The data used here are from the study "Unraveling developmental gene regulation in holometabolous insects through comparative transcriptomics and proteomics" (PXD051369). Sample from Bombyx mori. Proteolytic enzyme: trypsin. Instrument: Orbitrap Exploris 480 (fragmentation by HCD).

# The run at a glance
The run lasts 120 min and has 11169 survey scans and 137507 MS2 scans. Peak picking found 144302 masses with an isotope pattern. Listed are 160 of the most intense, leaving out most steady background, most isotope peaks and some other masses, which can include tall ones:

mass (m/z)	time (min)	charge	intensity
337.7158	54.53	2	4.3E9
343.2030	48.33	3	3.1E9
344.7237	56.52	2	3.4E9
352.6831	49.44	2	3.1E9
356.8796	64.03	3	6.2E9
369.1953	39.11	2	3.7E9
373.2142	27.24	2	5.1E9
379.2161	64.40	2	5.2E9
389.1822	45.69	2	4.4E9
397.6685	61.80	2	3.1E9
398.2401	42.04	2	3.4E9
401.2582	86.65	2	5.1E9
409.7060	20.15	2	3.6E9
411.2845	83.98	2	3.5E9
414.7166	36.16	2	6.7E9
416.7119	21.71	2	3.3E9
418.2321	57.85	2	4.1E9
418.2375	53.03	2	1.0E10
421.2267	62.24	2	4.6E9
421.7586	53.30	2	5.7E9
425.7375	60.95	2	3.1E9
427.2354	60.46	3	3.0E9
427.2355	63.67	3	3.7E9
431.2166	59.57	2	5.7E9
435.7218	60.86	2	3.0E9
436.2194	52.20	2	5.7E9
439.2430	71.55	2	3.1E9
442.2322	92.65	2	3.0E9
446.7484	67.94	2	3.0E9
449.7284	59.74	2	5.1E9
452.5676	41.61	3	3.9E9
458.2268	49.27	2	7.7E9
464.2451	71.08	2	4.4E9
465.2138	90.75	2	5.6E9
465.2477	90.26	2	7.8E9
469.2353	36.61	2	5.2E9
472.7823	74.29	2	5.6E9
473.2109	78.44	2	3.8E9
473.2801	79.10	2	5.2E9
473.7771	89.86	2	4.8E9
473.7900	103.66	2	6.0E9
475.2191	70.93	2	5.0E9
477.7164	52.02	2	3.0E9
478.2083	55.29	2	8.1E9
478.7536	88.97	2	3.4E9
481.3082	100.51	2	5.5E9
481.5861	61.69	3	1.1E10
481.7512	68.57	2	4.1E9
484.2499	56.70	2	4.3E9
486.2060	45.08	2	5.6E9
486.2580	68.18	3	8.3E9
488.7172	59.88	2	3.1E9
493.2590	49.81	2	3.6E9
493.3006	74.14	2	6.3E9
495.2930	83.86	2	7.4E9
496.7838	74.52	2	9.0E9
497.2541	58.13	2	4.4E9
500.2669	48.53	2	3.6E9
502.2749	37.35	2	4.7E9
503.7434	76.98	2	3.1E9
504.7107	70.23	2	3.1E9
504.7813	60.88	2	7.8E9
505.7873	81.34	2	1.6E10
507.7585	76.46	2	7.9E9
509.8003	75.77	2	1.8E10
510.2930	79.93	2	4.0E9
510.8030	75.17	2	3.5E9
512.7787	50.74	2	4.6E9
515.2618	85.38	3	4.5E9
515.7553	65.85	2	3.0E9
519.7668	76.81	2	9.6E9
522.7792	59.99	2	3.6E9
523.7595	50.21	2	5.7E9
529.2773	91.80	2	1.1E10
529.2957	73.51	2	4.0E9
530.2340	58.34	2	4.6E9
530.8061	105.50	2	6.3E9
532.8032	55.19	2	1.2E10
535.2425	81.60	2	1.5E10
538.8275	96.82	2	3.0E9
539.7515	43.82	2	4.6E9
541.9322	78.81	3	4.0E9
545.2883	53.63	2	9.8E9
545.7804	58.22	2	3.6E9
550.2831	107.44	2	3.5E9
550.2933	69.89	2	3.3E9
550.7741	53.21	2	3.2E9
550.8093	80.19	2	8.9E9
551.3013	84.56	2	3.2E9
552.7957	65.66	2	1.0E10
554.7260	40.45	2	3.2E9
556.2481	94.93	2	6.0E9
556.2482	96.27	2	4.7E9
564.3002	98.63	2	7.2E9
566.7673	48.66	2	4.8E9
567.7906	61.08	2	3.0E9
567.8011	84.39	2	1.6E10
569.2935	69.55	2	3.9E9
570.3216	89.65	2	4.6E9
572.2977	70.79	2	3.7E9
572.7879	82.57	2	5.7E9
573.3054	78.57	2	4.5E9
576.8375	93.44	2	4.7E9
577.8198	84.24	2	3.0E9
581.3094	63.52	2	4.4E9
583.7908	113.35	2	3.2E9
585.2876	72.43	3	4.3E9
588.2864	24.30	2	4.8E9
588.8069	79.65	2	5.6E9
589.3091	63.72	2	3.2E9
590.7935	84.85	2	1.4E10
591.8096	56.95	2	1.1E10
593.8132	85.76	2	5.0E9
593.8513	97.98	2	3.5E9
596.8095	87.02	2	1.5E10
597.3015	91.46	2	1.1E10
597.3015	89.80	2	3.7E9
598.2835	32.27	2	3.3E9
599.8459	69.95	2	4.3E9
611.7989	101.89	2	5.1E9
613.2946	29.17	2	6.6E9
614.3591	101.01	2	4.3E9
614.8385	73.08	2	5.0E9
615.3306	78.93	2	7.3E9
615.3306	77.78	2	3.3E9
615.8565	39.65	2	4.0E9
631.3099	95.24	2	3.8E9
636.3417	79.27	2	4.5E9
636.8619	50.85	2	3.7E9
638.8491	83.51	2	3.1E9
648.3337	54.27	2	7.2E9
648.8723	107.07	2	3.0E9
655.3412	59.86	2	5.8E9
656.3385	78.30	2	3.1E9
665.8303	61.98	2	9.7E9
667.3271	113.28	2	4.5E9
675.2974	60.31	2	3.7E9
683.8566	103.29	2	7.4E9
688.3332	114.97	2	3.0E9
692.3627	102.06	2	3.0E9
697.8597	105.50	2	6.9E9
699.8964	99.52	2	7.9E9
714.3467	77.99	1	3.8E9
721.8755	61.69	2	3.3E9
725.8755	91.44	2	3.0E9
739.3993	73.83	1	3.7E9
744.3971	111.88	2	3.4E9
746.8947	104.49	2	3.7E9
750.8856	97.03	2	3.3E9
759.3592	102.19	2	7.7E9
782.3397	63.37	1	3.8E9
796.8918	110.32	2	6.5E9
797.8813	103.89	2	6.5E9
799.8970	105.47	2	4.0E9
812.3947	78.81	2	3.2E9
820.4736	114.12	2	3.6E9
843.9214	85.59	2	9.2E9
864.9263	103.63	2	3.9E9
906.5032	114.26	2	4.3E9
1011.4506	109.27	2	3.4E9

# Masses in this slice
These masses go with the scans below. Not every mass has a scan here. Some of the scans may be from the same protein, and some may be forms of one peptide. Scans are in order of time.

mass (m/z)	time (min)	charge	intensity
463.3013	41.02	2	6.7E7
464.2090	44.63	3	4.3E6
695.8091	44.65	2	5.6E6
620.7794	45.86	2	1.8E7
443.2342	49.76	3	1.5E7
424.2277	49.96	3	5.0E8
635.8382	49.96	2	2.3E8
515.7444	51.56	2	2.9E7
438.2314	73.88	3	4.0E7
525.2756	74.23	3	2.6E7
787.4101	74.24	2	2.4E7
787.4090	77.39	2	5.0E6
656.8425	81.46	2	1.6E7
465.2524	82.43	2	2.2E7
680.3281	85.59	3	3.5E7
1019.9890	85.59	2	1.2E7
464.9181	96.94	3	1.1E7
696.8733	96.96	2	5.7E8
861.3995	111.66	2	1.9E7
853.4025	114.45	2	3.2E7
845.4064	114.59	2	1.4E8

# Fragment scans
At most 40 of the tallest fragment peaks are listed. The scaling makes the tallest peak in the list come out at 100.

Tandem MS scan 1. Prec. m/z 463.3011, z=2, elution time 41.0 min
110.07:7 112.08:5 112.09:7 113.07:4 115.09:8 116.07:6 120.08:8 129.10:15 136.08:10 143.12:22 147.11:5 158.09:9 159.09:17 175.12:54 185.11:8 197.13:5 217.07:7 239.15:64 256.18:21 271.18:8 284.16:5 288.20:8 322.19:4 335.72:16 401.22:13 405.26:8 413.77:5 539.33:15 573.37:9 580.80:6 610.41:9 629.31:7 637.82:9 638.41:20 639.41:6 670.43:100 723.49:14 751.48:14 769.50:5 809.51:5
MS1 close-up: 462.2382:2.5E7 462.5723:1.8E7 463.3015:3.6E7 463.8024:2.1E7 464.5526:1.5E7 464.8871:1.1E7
Shortlist: {"APTLRIVR": "30%"}
Source protein: EGF-like domain-containing protein (A0A8R1WJT5), if the peptide is right
Explained peaks:
110.07 7 ?
112.08 5 ?
112.09 7 Imm-R-NH3
113.07 4 ?
115.09 8 ?
116.07 6 ?
120.08 8 ?
129.10 15 ?
136.08 10 ?
143.12 22 ?
147.11 5 ?
158.09 9 y1-NH3
159.09 17 ?
175.12 54 y1
185.11 8 ?
197.13 5 ?
217.07 7 ?
239.15 64 ?
256.18 21 y2-H2O
271.18 8 ?
284.16 5 ?
288.20 8 ?
322.19 4 ?
335.72 16 ?
401.22 13 ?
405.26 8 ?
413.77 5 ?
539.33 15 b5
573.37 9 ?
580.80 6 ?
610.41 9 ?
629.31 7 ?
637.82 9 ?
638.41 20 ?
639.41 6 ?
670.43 100 ?
723.49 14 a7
751.48 14 b7
769.50 5 ?
809.51 5 ?

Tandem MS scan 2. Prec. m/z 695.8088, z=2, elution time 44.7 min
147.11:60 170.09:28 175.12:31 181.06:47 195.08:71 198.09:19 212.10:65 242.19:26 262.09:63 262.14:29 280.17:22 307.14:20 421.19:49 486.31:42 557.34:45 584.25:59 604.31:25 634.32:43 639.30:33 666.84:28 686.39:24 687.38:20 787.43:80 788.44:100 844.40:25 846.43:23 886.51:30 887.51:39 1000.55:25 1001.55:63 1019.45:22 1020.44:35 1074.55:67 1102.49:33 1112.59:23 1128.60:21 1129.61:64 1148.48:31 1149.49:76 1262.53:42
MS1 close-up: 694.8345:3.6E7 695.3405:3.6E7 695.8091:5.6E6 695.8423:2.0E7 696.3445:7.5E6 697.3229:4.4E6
Shortlist: {"KC[Carbamidomethyl]EEFIYGGC[Carbamidomethyl]K": "99%"}
Source protein: Chymotrypsin inhibitor SCI-II (P10832)
Explained peaks:
147.11 60 y1
170.09 28 ?
175.12 31 ?
181.06 47 ?
195.08 71 ?
198.09 19 ?
212.10 65 ?
242.19 26 ?
262.09 63 ?
262.14 29 ?
280.17 22 ?
307.14 20 y2
421.19 49 y4
486.31 42 ?
557.34 45 ?
584.25 59 y5
604.31 25 ?
634.32 43 ?
639.30 33 ?
666.84 28 ?
686.39 24 ?
687.38 20 ?
787.43 80 ?
788.44 100 ?
844.40 25 y7
846.43 23 ?
886.51 30 ?
887.51 39 ?
1000.55 25 ?
1001.55 63 ?
1019.45 22 ?
1020.44 35 ?
1074.55 67 ?
1102.49 33 y9
1112.59 23 ?
1128.60 21 ?
1129.61 64 ?
1148.48 31 ?
1149.49 76 ?
1262.53 42 y10

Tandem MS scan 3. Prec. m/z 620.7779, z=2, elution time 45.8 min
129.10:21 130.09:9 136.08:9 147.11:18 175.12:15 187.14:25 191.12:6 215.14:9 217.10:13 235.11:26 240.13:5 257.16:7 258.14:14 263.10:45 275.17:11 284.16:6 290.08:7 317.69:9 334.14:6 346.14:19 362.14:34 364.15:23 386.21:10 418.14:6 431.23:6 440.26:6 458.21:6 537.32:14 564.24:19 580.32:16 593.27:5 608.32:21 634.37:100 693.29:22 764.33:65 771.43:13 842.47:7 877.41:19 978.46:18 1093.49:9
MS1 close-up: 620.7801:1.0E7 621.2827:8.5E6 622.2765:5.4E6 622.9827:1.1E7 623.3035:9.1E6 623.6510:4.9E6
Shortlist: {"FDTLAEC[Carbamidomethyl]EQK": "99%"}
Source protein: Chymotrypsin inhibitor SCI-II (P10832)
Explained peaks:
129.10 21 y1-H2O
130.09 9 y1-NH3
136.08 9 ?
147.11 18 y1
175.12 15 ?
187.14 25 int. TL-CO
191.12 6 ?
215.14 9 int. TL
217.10 13 ?
235.11 26 a2
240.13 5 ?
257.16 7 y2-H2O
258.14 14 y2-NH3
263.10 45 b2
275.17 11 y2
284.16 6 ?
290.08 7 int. EC[Carbamidomethyl]
317.69 9 ?
334.14 6 ?
346.14 19 b3-H2O
362.14 34 ?
364.15 23 b3
386.21 10 ?
418.14 6 int. C[Carbamidomethyl]EQ
431.23 6 ?
440.26 6 ?
458.21 6 ?
537.32 14 ?
564.24 19 y4
580.32 16 ?
593.27 5 ?
608.32 21 ?
634.37 100 ?
693.29 22 y5
764.33 65 y6
771.43 13 ?
842.47 7 ?
877.41 19 y7
978.46 18 y8
1093.49 9 y9

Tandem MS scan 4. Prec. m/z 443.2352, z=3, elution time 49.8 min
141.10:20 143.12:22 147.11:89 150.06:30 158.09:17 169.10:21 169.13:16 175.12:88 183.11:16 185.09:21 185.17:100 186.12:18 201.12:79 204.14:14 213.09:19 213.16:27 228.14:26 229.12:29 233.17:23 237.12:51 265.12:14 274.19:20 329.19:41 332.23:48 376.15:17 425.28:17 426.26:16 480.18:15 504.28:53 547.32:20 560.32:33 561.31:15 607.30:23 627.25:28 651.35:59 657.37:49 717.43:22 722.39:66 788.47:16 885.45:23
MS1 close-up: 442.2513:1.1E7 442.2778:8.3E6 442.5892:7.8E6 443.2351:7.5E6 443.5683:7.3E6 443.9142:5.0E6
Shortlist: {"LVETYAFGDK[Carbamidomethyl]K": "55%", "LVETYAFGDKK[Carbamidomethyl]": "15%"}
The site of the modification is ambiguous.
Source protein: Translationally-controlled tumor protein homolog (Tctp, Q75VN3), if the peptide is right
Explained peaks, assuming the first:
141.10 20 ?
143.12 22 ?
147.11 89 y1
150.06 30 ?
158.09 17 ?
169.10 21 ?
169.13 16 ?
175.12 88 ?
183.11 16 ?
185.09 21 ?
185.17 100 a2
186.12 18 ?
201.12 79 ?
204.14 14 ?
213.09 19 ?
213.16 27 b2
228.14 26 ?
229.12 29 ?
233.17 23 ?
237.12 51 ?
265.12 14 ?
274.19 20 ?
329.19 41 ?
332.23 48 y2
376.15 17 ?
425.28 17 ?
426.26 16 ?
480.18 15 ?
504.28 53 y4
547.32 20 ?
560.32 33 ?
561.31 15 ?
607.30 23 ?
627.25 28 ?
651.35 59 y5
657.37 49 ?
717.43 22 ?
722.39 66 y6
788.47 16 ?
885.45 23 y7

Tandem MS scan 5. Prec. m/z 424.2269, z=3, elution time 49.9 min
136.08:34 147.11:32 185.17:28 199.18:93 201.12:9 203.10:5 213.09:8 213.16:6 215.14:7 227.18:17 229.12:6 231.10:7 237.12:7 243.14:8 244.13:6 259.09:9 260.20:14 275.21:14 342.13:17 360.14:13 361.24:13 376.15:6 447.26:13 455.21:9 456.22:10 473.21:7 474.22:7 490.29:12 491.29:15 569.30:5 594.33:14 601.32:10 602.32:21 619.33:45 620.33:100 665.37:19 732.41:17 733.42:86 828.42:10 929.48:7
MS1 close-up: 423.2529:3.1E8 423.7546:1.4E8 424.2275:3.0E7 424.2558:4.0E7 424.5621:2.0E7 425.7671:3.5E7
Shortlist: {"LVETYAFGDKK": "99%"}
Source protein: Translationally-controlled tumor protein homolog (Tctp, Q75VN3)
Explained peaks:
136.08 34 Imm-Y
147.11 32 y1
185.17 28 a2
199.18 93 ?
201.12 9 ?
203.10 5 ?
213.09 8 ?
213.16 6 b2
215.14 7 ?
227.18 17 ?
229.12 6 ?
231.10 7 ?
237.12 7 ?
243.14 8 ?
244.13 6 ?
259.09 9 ?
260.20 14 ?
275.21 14 y2
342.13 17 ?
360.14 13 ?
361.24 13 ?
376.15 6 ?
447.26 13 y4
455.21 9 ?
456.22 10 ?
473.21 7 ?
474.22 7 ?
490.29 12 ?
491.29 15 ?
569.30 5 ?
594.33 14 y5
601.32 10 ?
602.32 21 ?
619.33 45 ?
620.33 100 ?
665.37 19 y6
732.41 17 ?
733.42 86 ?
828.42 10 y7
929.48 7 y8

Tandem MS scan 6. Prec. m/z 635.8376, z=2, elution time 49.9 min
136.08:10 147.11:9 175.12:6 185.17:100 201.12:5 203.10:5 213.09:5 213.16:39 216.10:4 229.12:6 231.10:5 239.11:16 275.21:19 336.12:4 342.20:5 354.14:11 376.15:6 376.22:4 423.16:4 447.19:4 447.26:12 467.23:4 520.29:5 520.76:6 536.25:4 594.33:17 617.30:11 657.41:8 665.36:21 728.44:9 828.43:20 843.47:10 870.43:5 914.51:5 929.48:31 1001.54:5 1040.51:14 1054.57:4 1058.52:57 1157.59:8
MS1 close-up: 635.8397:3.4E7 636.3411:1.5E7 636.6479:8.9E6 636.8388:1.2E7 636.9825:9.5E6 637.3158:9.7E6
The same neutral mass as scan 5, at another charge and at about the same time. Shared peaks include scan 5's b2, y1, y2, y4, y5, y6, y7 and y8.
Shortlist: {"LVETYAFGDKK": "99%"}
Source protein: Translationally-controlled tumor protein homolog (Tctp, Q75VN3)
Explained peaks:
136.08 10 Imm-Y
147.11 9 y1
175.12 6 ?
185.17 100 a2
201.12 5 int. VE-CO
203.10 5 int. ET-CO
213.09 5 int. ET-H2O
213.16 39 b2
216.10 4 ?
229.12 6 int. VE
231.10 5 int. ET
239.11 16 ?
275.21 19 y2
336.12 4 ?
342.20 5 b3
354.14 11 ?
376.15 6 ?
376.22 4 ?
423.16 4 ?
447.19 4 ?
447.26 12 y4
467.23 4 ?
520.29 5 ?
520.76 6 y9-H2O^2
536.25 4 ?
594.33 17 y5
617.30 11 ?
657.41 8 ?
665.36 21 y6
728.44 9 ?
828.43 20 y7
843.47 10 ?
870.43 5 ?
914.51 5 ?
929.48 31 y8
1001.54 5 ?
1040.51 14 y9-H2O
1054.57 4 ?
1058.52 57 y9
1157.59 8 y10

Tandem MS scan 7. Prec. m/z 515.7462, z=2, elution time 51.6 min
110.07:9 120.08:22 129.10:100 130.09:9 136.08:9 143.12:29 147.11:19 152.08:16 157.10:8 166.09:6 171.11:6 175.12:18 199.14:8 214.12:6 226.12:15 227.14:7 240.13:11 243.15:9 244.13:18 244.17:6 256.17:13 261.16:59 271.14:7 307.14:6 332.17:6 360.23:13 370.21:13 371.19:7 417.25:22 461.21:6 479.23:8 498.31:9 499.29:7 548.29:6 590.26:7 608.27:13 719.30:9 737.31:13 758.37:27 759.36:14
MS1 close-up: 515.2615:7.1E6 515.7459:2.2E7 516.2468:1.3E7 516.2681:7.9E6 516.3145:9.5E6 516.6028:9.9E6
Shortlist: {"[Acetyl]-HGLEEEKF": "70%"}
Source protein: Translationally-controlled tumor protein homolog (Tctp, Q75VN3), if the peptide is right
Explained peaks:
110.07 9 Imm-H
120.08 22 Imm-F
129.10 100 ?
130.09 9 ?
136.08 9 ?
143.12 29 ?
147.11 19 ?
152.08 16 a1
157.10 8 ?
166.09 6 y1
171.11 6 ?
175.12 18 ?
199.14 8 ?
214.12 6 ?
226.12 15 ?
227.14 7 ?
240.13 11 ?
243.15 9 ?
244.13 18 ?
244.17 6 ?
256.17 13 ?
261.16 59 ?
271.14 7 ?
307.14 6 ?
332.17 6 b3-H2O
360.23 13 ?
370.21 13 ?
371.19 7 ?
417.25 22 ?
461.21 6 b4-H2O
479.23 8 b4
498.31 9 ?
499.29 7 ?
548.29 6 ?
590.26 7 b5-H2O
608.27 13 b5
719.30 9 b6-H2O
737.31 13 b6
758.37 27 ?
759.36 14 ?

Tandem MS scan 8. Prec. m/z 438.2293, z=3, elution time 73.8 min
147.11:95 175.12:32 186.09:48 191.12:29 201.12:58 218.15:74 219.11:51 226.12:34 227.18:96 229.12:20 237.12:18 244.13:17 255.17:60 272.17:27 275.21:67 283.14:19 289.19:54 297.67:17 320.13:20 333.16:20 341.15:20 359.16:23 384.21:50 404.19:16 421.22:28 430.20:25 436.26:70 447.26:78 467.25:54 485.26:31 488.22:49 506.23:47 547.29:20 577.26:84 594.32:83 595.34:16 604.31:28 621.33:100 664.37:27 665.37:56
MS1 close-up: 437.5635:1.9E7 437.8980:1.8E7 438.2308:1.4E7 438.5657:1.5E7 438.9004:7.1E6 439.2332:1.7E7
Relative to scan 6, this peptide measures about 42.01 Da heavier. The peaks in common include that scan's y1, y2, y4, y5 and y6. Moved by the same mass: scan 6's b2 to 255.17, b3 to 384.21.
Shortlist: {"[Acetyl]-LVETYAFGDKK": "90%"}
Source protein: Translationally-controlled tumor protein homolog (Tctp, Q75VN3)
Explained peaks:
147.11 95 y1
175.12 32 ?
186.09 48 ?
191.12 29 ?
201.12 58 ?
218.15 74 ?
219.11 51 ?
226.12 34 ?
227.18 96 a2
229.12 20 ?
237.12 18 ?
244.13 17 ?
255.17 60 b2
272.17 27 ?
275.21 67 y2
283.14 19 ?
289.19 54 ?
297.67 17 y5^2
320.13 20 int. FGD
333.16 20 ?
341.15 20 ?
359.16 23 ?
384.21 50 b3
404.19 16 ?
421.22 28 ?
430.20 25 ?
436.26 70 ?
447.26 78 y4
467.25 54 b4-H2O
485.26 31 b4
488.22 49 ?
506.23 47 ?
547.29 20 ?
577.26 84 ?
594.32 83 y5
595.34 16 ?
604.31 28 ?
621.33 100 ?
664.37 27 ?
665.37 56 y6

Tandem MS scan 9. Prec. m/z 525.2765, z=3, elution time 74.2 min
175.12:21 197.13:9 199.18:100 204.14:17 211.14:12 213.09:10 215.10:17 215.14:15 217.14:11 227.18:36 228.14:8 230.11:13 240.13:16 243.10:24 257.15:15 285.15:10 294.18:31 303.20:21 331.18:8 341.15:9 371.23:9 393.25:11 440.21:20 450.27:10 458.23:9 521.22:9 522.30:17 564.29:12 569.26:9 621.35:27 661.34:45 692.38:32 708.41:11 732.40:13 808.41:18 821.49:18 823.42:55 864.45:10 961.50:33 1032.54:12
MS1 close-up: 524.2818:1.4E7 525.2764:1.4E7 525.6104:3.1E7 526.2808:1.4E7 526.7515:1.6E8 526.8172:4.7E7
Shortlist: {"[Acetyl]-LEEKAPDQVEVFK": "85%"}
Source protein: Translationally-controlled tumor protein homolog (Tctp, Q75VN3)
Explained peaks:
175.12 21 ?
197.13 9 y3^2
199.18 100 ?
204.14 17 ?
211.14 12 ?
213.09 10 ?
215.10 17 ?
215.14 15 ?
217.14 11 ?
227.18 36 ?
228.14 8 ?
230.11 13 ?
240.13 16 ?
243.10 24 ?
257.15 15 a2
285.15 10 b2
294.18 31 y2
303.20 21 ?
331.18 8 ?
341.15 9 int. PDQ
371.23 9 ?
393.25 11 y3
440.21 20 int. PDQV
450.27 10 ?
458.23 9 int. EEKA
521.22 9 ?
522.30 17 y4
564.29 12 ?
569.26 9 int. PDQVE
621.35 27 ?
661.34 45 ?
692.38 32 ?
708.41 11 ?
732.40 13 y6-NH3
808.41 18 ?
821.49 18 ?
823.42 55 ?
864.45 10 y7
961.50 33 y8
1032.54 12 y9

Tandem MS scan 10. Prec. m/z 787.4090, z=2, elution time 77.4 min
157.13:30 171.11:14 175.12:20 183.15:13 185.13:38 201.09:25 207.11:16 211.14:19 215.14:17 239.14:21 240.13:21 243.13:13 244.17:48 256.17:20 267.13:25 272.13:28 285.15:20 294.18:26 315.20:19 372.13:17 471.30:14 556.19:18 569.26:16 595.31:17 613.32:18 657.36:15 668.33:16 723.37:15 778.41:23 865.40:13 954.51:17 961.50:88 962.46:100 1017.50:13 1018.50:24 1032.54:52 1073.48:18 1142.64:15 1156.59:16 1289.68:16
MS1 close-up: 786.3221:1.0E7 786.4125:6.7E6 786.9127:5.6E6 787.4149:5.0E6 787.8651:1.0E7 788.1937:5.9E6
Shortlist: {"[Acetyl]-LEEKAPDQVEVFK": "35%"}
Source protein: Translationally-controlled tumor protein homolog (Tctp, Q75VN3), if the peptide is right
Explained peaks:
157.13 30 ?
171.11 14 ?
175.12 20 ?
183.15 13 ?
185.13 38 ?
201.09 25 ?
207.11 16 ?
211.14 19 ?
215.14 17 ?
239.14 21 ?
240.13 21 ?
243.13 13 ?
244.17 48 ?
256.17 20 ?
267.13 25 b2-H2O
272.13 28 ?
285.15 20 b2
294.18 26 y2
315.20 19 ?
372.13 17 ?
471.30 14 ?
556.19 18 ?
569.26 16 int. PDQVE
595.31 17 b5-H2O
613.32 18 b5
657.36 15 ?
668.33 16 int. PDQVEV
723.37 15 ?
778.41 23 precursor-H2O^2
865.40 13 ?
954.51 17 ?
961.50 88 y8
962.46 100 ?
1017.50 13 ?
1018.50 24 ?
1032.54 52 y9
1073.48 18 ?
1142.64 15 y10-H2O
1156.59 16 ?
1289.68 16 y11

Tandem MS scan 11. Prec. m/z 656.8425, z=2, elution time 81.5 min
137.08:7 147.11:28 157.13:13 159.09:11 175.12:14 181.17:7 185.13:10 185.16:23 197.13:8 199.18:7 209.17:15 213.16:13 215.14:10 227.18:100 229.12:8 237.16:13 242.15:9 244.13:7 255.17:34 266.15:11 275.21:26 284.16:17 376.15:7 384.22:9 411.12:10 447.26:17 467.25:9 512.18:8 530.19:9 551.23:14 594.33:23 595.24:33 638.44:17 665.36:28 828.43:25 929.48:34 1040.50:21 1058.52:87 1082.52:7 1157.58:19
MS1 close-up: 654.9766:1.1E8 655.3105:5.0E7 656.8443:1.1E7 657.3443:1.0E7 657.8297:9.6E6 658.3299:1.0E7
The same neutral mass as scan 8, in a different charge state, but 8 min later. Recurring here: that scan's b2, b3, y1, y2, y4, y5 and y6.
Shortlist: {"[Acetyl]-LVETYAFGDKK": "85%"}
Source protein: Translationally-controlled tumor protein homolog (Tctp, Q75VN3)
Explained peaks:
137.08 7 ?
147.11 28 y1
157.13 13 ?
159.09 11 ?
175.12 14 ?
181.17 7 ?
185.13 10 ?
185.16 23 ?
197.13 8 ?
199.18 7 ?
209.17 15 ?
213.16 13 ?
215.14 10 ?
227.18 100 a2
229.12 8 int. VE
237.16 13 b2-H2O
242.15 9 ?
244.13 7 int. DK
255.17 34 b2
266.15 11 ?
275.21 26 y2
284.16 17 ?
376.15 7 ?
384.22 9 b3
411.12 10 ?
447.26 17 y4
467.25 9 b4-H2O
512.18 8 ?
530.19 9 ?
551.23 14 ?
594.33 23 y5
595.24 33 ?
638.44 17 ?
665.36 28 y6
828.43 25 y7
929.48 34 y8
1040.50 21 y9-H2O
1058.52 87 y9
1082.52 7 ?
1157.58 19 y10

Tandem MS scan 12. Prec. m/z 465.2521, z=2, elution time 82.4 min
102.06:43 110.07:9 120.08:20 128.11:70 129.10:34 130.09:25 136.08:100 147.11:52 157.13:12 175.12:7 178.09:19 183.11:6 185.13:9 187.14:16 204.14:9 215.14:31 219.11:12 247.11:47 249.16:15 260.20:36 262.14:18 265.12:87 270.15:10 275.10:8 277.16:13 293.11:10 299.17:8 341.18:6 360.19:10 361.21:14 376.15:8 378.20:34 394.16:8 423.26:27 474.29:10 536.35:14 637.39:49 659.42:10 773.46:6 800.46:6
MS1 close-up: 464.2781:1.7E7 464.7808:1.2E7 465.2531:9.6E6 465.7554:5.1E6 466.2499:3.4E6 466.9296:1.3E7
Shortlist: {"[Acetyl]-SYTLYLK": "90%"}
Source protein: Translationally-controlled tumor protein homolog (Tctp, Q75VN3)
Explained peaks:
102.06 43 a1
110.07 9 ?
120.08 20 ?
128.11 70 ?
129.10 34 y1-H2O
130.09 25 y1-NH3
136.08 100 Imm-Y
147.11 52 y1
157.13 12 ?
175.12 7 ?
178.09 19 ?
183.11 6 ?
185.13 9 ?
187.14 16 int. TL-CO
204.14 9 ?
215.14 31 int. TL
219.11 12 ?
247.11 47 ?
249.16 15 int. LY-CO
260.20 36 y2
262.14 18 ?
265.12 87 a2
270.15 10 ?
275.10 8 b2-H2O
277.16 13 int. LY
293.11 10 b2
299.17 8 ?
341.18 6 ?
360.19 10 int. YTL-H2O
361.21 14 ?
376.15 8 b3-H2O
378.20 34 int. YTL
394.16 8 b3
423.26 27 y3
474.29 10 ?
536.35 14 y4
637.39 49 y5
659.42 10 ?
773.46 6 ?
800.46 6 y6

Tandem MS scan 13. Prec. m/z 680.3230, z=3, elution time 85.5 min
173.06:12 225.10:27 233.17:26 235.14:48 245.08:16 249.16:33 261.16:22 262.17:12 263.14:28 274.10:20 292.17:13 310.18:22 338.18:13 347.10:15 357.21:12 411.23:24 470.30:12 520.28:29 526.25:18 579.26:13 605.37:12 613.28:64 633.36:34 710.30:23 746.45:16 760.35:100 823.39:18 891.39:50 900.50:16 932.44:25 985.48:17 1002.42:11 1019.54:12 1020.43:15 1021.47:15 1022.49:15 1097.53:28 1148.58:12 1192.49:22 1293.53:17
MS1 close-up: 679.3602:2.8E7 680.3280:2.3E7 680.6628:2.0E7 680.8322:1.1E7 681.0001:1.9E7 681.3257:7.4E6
Shortlist: {"IYKDIITGDEMFSDTYK": "90%"}
Source protein: Translationally-controlled tumor protein homolog (Tctp, Q75VN3)
Explained peaks:
173.06 12 int. GD
225.10 27 ?
233.17 26 ?
235.14 48 ?
245.08 16 int. DE
249.16 33 a2
261.16 22 ?
262.17 12 ?
263.14 28 ?
274.10 20 int. TGD
292.17 13 y2-H2O
310.18 22 y2
338.18 13 ?
347.10 15 ?
357.21 12 int. KDI
411.23 24 y3
470.30 12 int. KDII
520.28 29 b4
526.25 18 y4
579.26 13 ?
605.37 12 a5
613.28 64 y5
633.36 34 b5
710.30 23 ?
746.45 16 b6
760.35 100 y6
823.39 18 ?
891.39 50 y7
900.50 16 ?
932.44 25 ?
985.48 17 ?
1002.42 11 y8-H2O
1019.54 12 b9
1020.43 15 ?
1021.47 15 ?
1022.49 15 ?
1097.53 28 ?
1148.58 12 b10
1192.49 22 y10
1293.53 17 y11

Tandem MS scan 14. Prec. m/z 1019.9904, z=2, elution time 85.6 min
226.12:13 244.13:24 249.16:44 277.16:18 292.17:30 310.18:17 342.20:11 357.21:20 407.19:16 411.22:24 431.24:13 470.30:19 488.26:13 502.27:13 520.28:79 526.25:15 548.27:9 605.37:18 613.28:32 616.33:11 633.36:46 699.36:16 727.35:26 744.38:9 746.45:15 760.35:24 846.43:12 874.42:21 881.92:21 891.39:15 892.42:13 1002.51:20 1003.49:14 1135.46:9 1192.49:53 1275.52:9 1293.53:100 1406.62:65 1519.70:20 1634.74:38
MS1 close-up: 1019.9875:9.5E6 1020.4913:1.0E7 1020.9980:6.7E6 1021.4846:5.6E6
The same neutral mass as scan 13, in a different charge state and at about the same time. Recurring here: that scan's y2, y3, y4, y5, y6, y7, y10 and y11.
Shortlist: {"IYKDIITGDEMFSDTYK": "99%"}
Source protein: Translationally-controlled tumor protein homolog (Tctp, Q75VN3)
Explained peaks:
226.12 13 ?
244.13 24 int. KD
249.16 44 a2
277.16 18 b2
292.17 30 y2-H2O
310.18 17 y2
342.20 11 int. DII
357.21 20 int. KDI
407.19 16 int. YKD
411.22 24 y3
431.24 13 ?
470.30 19 int. KDII
488.26 13 ?
502.27 13 b4-H2O
520.28 79 b4
526.25 15 y4
548.27 9 ?
605.37 18 a5
613.28 32 y5
616.33 11 ?
633.36 46 b5
699.36 16 ?
727.35 26 ?
744.38 9 ?
746.45 15 b6
760.35 24 y6
846.43 12 ?
874.42 21 ?
881.92 21 y15^2
891.39 15 y7
892.42 13 ?
1002.51 20 b9-NH3
1003.49 14 ?
1135.46 9 y9
1192.49 53 y10
1275.52 9 y11-H2O
1293.53 100 y11
1406.62 65 y12
1519.70 20 y13
1634.74 38 y14

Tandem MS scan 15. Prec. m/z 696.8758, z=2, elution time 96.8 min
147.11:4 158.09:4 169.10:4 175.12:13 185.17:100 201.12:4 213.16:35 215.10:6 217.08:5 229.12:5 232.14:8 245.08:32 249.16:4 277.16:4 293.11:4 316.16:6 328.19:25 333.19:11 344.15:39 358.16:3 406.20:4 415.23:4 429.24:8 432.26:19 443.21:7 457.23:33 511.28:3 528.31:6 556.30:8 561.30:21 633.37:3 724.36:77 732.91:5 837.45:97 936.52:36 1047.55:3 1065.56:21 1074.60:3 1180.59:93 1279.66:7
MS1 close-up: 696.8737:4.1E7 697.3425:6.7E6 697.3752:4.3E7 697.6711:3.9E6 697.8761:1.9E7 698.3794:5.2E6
Shortlist: {"LVDEVIYEVTGR": "99%"}
Source protein: Translationally-controlled tumor protein homolog (Tctp, Q75VN3)
Explained peaks:
147.11 4 ?
158.09 4 y1-NH3
169.10 4 ?
175.12 13 y1
185.17 100 a2
201.12 4 int. VT
213.16 35 b2
215.10 6 int. VD
217.08 5 int. DE-CO
229.12 5 int. EV
232.14 8 y2
245.08 32 int. DE
249.16 4 int. IY-CO
277.16 4 int. IY
293.11 4 int. YE
316.16 6 y3-NH3
328.19 25 b3
333.19 11 y3
344.15 39 int. VDE
358.16 3 ?
406.20 4 int. IYE
415.23 4 ?
429.24 8 a4
432.26 19 y4
443.21 7 int. VDEV
457.23 33 b4
511.28 3 ?
528.31 6 a5
556.30 8 b5
561.30 21 y5
633.37 3 ?
724.36 77 y6
732.91 5 ?
837.45 97 y7
936.52 36 y8
1047.55 3 y9-H2O
1065.56 21 y9
1074.60 3 ?
1180.59 93 y10
1279.66 7 y11

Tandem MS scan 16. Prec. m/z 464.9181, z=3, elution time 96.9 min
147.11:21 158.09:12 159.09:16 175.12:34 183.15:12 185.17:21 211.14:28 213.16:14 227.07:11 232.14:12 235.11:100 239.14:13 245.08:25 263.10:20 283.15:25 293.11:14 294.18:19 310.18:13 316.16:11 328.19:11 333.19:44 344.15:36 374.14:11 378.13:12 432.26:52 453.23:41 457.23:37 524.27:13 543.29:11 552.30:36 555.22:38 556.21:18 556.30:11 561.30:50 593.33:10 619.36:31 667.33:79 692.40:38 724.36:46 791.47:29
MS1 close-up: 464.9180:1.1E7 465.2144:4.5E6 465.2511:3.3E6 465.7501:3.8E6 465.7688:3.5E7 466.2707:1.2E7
The same neutral mass as scan 15, at another charge and at about the same time. The peaks in common include that scan's b4, b5, y1, y2, y3, y4, y5 and y6.
Shortlist: {"LVDEVIYEVTGR": "99%"}
Source protein: Translationally-controlled tumor protein homolog (Tctp, Q75VN3)
Explained peaks:
147.11 21 ?
158.09 12 y1-NH3
159.09 16 ?
175.12 34 y1
183.15 12 ?
185.17 21 a2
211.14 28 ?
213.16 14 b2
227.07 11 ?
232.14 12 y2
235.11 100 ?
239.14 13 ?
245.08 25 ?
263.10 20 ?
283.15 25 ?
293.11 14 ?
294.18 19 ?
310.18 13 ?
316.16 11 y3-NH3
328.19 11 b3
333.19 44 y3
344.15 36 int. VDE
374.14 11 ?
378.13 12 ?
432.26 52 y4
453.23 41 ?
457.23 37 b4
524.27 13 ?
543.29 11 y5-H2O
552.30 36 ?
555.22 38 ?
556.21 18 ?
556.30 11 b5
561.30 50 y5
593.33 10 ?
619.36 31 ?
667.33 79 ?
692.40 38 ?
724.36 46 y6
791.47 29 ?
Apparently also in the isolation window: DFDVFMR/2 at m/z 465.21, with b2 263.10, b3 378.13, y3 453.23, y4 552.30, y5 667.33

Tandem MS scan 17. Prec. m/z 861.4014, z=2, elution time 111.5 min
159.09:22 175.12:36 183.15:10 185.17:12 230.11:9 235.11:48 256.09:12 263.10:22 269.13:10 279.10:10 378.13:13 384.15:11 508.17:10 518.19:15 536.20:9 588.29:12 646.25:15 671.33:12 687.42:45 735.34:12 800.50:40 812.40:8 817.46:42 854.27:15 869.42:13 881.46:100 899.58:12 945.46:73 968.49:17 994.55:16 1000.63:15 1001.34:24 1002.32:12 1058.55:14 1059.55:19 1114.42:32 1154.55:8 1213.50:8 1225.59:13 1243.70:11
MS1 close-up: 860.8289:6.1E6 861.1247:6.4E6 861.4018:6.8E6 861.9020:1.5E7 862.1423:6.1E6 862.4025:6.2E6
Shortlist: {"DFDGTQIPIM[Oxidation]M[Oxidation]FFK": "90%"}
Source protein: Translationally-controlled tumor protein homolog (Tctp, Q75VN3)
Explained peaks:
159.09 22 ?
175.12 36 ?
183.15 10 ?
185.17 12 ?
230.11 9 ?
235.11 48 a2
256.09 12 ?
263.10 22 b2
269.13 10 ?
279.10 10 ?
378.13 13 b3
384.15 11 ?
508.17 10 ?
518.19 15 b5-H2O
536.20 9 b5
588.29 12 y4
646.25 15 b6-H2O
671.33 12 y5-CH4SO
687.42 45 ?
735.34 12 ?
800.50 40 ?
812.40 8 ?
817.46 42 ?
854.27 15 ?
869.42 13 ?
881.46 100 y7-CH4SO
899.58 12 ?
945.46 73 y7
968.49 17 ?
994.55 16 y8-CH4SO
1000.63 15 ?
1001.34 24 ?
1002.32 12 ?
1058.55 14 y8
1059.55 19 ?
1114.42 32 ?
1154.55 8 ?
1213.50 8 ?
1225.59 13 ?
1243.70 11 ?

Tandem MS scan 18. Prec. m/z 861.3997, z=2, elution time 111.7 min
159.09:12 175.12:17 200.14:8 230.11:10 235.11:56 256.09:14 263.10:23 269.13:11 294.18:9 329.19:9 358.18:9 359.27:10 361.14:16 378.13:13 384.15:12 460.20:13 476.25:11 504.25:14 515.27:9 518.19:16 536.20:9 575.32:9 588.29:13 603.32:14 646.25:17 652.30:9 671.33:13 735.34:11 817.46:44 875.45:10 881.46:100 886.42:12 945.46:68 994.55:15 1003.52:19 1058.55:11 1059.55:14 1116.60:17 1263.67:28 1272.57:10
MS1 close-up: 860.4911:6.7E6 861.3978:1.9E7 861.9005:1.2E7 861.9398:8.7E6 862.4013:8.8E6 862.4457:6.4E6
Same precursor as scan 17 and at about the same time. Recurring here: that scan's b2, b3, b5, y4, y7 and y8.
Shortlist: {"DFDGTQIPIM[Oxidation]M[Oxidation]FFK": "99%"}
Source protein: Translationally-controlled tumor protein homolog (Tctp, Q75VN3)
Explained peaks:
159.09 12 ?
175.12 17 ?
200.14 8 ?
230.11 10 ?
235.11 56 a2
256.09 14 ?
263.10 23 b2
269.13 11 ?
294.18 9 y2
329.19 9 ?
358.18 9 int. PIM[Oxidation]
359.27 10 ?
361.14 16 ?
378.13 13 b3
384.15 12 ?
460.20 13 ?
476.25 11 ?
504.25 14 ?
515.27 9 ?
518.19 16 b5-H2O
536.20 9 b5
575.32 9 ?
588.29 13 y4
603.32 14 ?
646.25 17 b6-H2O
652.30 9 ?
671.33 13 y5-CH4SO
735.34 11 ?
817.46 44 ?
875.45 10 ?
881.46 100 y7-CH4SO
886.42 12 ?
945.46 68 y7
994.55 15 y8-CH4SO
1003.52 19 ?
1058.55 11 y8
1059.55 14 y8 isotope
1116.60 17 ?
1263.67 28 ?
1272.57 10 ?

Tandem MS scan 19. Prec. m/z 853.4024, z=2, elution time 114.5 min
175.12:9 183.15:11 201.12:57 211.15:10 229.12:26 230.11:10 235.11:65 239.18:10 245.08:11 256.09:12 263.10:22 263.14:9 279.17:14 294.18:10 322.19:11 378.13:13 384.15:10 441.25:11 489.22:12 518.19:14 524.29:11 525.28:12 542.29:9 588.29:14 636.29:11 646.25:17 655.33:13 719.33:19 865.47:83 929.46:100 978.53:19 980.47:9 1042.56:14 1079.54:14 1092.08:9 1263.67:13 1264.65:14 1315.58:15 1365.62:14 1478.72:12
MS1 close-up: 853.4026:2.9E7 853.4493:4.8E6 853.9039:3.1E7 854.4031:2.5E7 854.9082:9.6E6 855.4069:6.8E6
Compared with scan 18, the neutral mass is about 15.99 Da lighter. The peaks in common include that scan's b2, b3, y2 and y4. Shifted by that mass: that scan's y7 to 929.46, y8 to 1042.56.
Shortlist: {"DFDGTQIPIMM[Oxidation]FFK": "95%"}
Source protein: Translationally-controlled tumor protein homolog (Tctp, Q75VN3)
Explained peaks:
175.12 9 ?
183.15 11 ?
201.12 57 ?
211.15 10 ?
229.12 26 ?
230.11 10 ?
235.11 65 a2
239.18 10 ?
245.08 11 ?
256.09 12 ?
263.10 22 b2
263.14 9 ?
279.17 14 ?
294.18 10 y2
322.19 11 ?
378.13 13 b3
384.15 10 ?
441.25 11 y3
489.22 12 int. PIMM[Oxidation]
518.19 14 b5-H2O
524.29 11 y4-CH4SO
525.28 12 ?
542.29 9 ?
588.29 14 y4
636.29 11 int. PIMM[Oxidation]F
646.25 17 b6-H2O
655.33 13 y5-CH4SO
719.33 19 y5
865.47 83 y7-CH4SO
929.46 100 y7
978.53 19 ?
980.47 9 ?
1042.56 14 y8
1079.54 14 ?
1092.08 9 ?
1263.67 13 ?
1264.65 14 ?
1315.58 15 ?
1365.62 14 ?
1478.72 12 ?

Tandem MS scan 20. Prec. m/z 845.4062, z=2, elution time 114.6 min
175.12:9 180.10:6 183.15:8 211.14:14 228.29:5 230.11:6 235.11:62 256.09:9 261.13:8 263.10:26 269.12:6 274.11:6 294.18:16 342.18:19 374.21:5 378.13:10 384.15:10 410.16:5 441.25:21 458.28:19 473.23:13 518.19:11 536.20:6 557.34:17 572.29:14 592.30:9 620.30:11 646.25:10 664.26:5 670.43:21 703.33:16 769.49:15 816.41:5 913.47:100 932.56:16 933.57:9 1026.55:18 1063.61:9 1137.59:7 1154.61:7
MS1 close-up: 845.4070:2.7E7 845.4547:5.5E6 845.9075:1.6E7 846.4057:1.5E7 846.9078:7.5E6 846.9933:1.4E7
Relative to scan 19, the neutral mass is about 15.99 Da lighter. Shared peaks include scan 19's b2, b3, y2 and y3. Shifted by that mass: that scan's y4 to 572.29, y5 to 703.33, y7 to 913.47, y8 to 1026.55.
Shortlist: {"DFDGTQIPIMMFFK": "99%"}
Source protein: Translationally-controlled tumor protein homolog (Tctp, Q75VN3)
Explained peaks:
175.12 9 ?
180.10 6 ?
183.15 8 int. IP-CO
211.14 14 int. IP
228.29 5 ?
230.11 6 int. TQ
235.11 62 a2
256.09 9 int. DGT-H2O
261.13 8 ?
263.10 26 b2
269.12 6 ?
274.11 6 int. DGT
294.18 16 y2
342.18 19 int. PIM
374.21 5 ?
378.13 10 b3
384.15 10 ?
410.16 5 int. MMF
441.25 21 y3
458.28 19 ?
473.23 13 int. PIMM
518.19 11 b5-H2O
536.20 6 b5
557.34 17 ?
572.29 14 y4
592.30 9 ?
620.30 11 ?
646.25 10 b6-H2O
664.26 5 b6
670.43 21 ?
703.33 16 y5
769.49 15 ?
816.41 5 y6
913.47 100 y7
932.56 16 ?
933.57 9 ?
1026.55 18 y8
1063.61 9 ?
1137.59 7 y9-NH3
1154.61 7 y9
Apparently also in the isolation window: LM[Oxidation]LPLGTIGGLEMQMYVIVSPVR/3 at m/z 845.13, with y1 175.12, b2 261.13, b3 374.21, y4 458.28, y5 557.34, y6 670.43, y7 769.49, y8 932.56

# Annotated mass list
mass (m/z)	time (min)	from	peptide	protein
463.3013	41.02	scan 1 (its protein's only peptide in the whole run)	APTLRIVR (only a guess)	EGF-like domain-containing protein (A0A8R1WJT5), if the peptide is right (rests on one peptide)
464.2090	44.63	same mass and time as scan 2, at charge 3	KC[Carbamidomethyl]EEFIYGGC[Carbamidomethyl]K	Chymotrypsin inhibitor SCI-II (P10832)
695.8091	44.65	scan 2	KC[Carbamidomethyl]EEFIYGGC[Carbamidomethyl]K	Chymotrypsin inhibitor SCI-II (P10832)
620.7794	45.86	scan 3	FDTLAEC[Carbamidomethyl]EQK	Chymotrypsin inhibitor SCI-II (P10832)
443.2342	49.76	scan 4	LVETYAFGDK[Carbamidomethyl]K (uncertain)	Tctp, if the peptide is right
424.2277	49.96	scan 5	LVETYAFGDKK	Tctp
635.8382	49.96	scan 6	LVETYAFGDKK	Tctp
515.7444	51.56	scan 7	[Acetyl]-HGLEEEKF (uncertain)	Tctp, if the peptide is right
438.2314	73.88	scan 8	[Acetyl]-LVETYAFGDKK	Tctp
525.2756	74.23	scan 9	[Acetyl]-LEEKAPDQVEVFK	Tctp
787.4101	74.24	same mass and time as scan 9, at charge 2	[Acetyl]-LEEKAPDQVEVFK	Tctp
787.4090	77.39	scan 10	[Acetyl]-LEEKAPDQVEVFK (only a guess)	Tctp, if the peptide is right
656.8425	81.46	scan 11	[Acetyl]-LVETYAFGDKK	Tctp
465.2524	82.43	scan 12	[Acetyl]-SYTLYLK	Tctp
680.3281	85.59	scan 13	IYKDIITGDEMFSDTYK	Tctp
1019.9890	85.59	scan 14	IYKDIITGDEMFSDTYK	Tctp
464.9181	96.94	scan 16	LVDEVIYEVTGR	Tctp
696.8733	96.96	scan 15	LVDEVIYEVTGR	Tctp
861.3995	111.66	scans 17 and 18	DFDGTQIPIM[Oxidation]M[Oxidation]FFK	Tctp
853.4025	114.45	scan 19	DFDGTQIPIMM[Oxidation]FFK	Tctp
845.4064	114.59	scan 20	DFDGTQIPIMMFFK	Tctp

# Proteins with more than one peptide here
- Scans 2 and 3: 2 peptides of Chymotrypsin inhibitor SCI-II (P10832). These scans cover residues 34-44 and 50-59 of its 62 residues.
- Scans 5, 6, 8, 9, 11, 12, 13, 14, 15, 16, 17, 18, 19 and 20: 6 peptides of Translationally-controlled tumor protein homolog (Tctp, Q75VN3). These scans cover residues 3-19, 22-33, 74-91, 101-113 and 151-164 of its 172 residues. Scans 4, 7 and 10 may belong here too.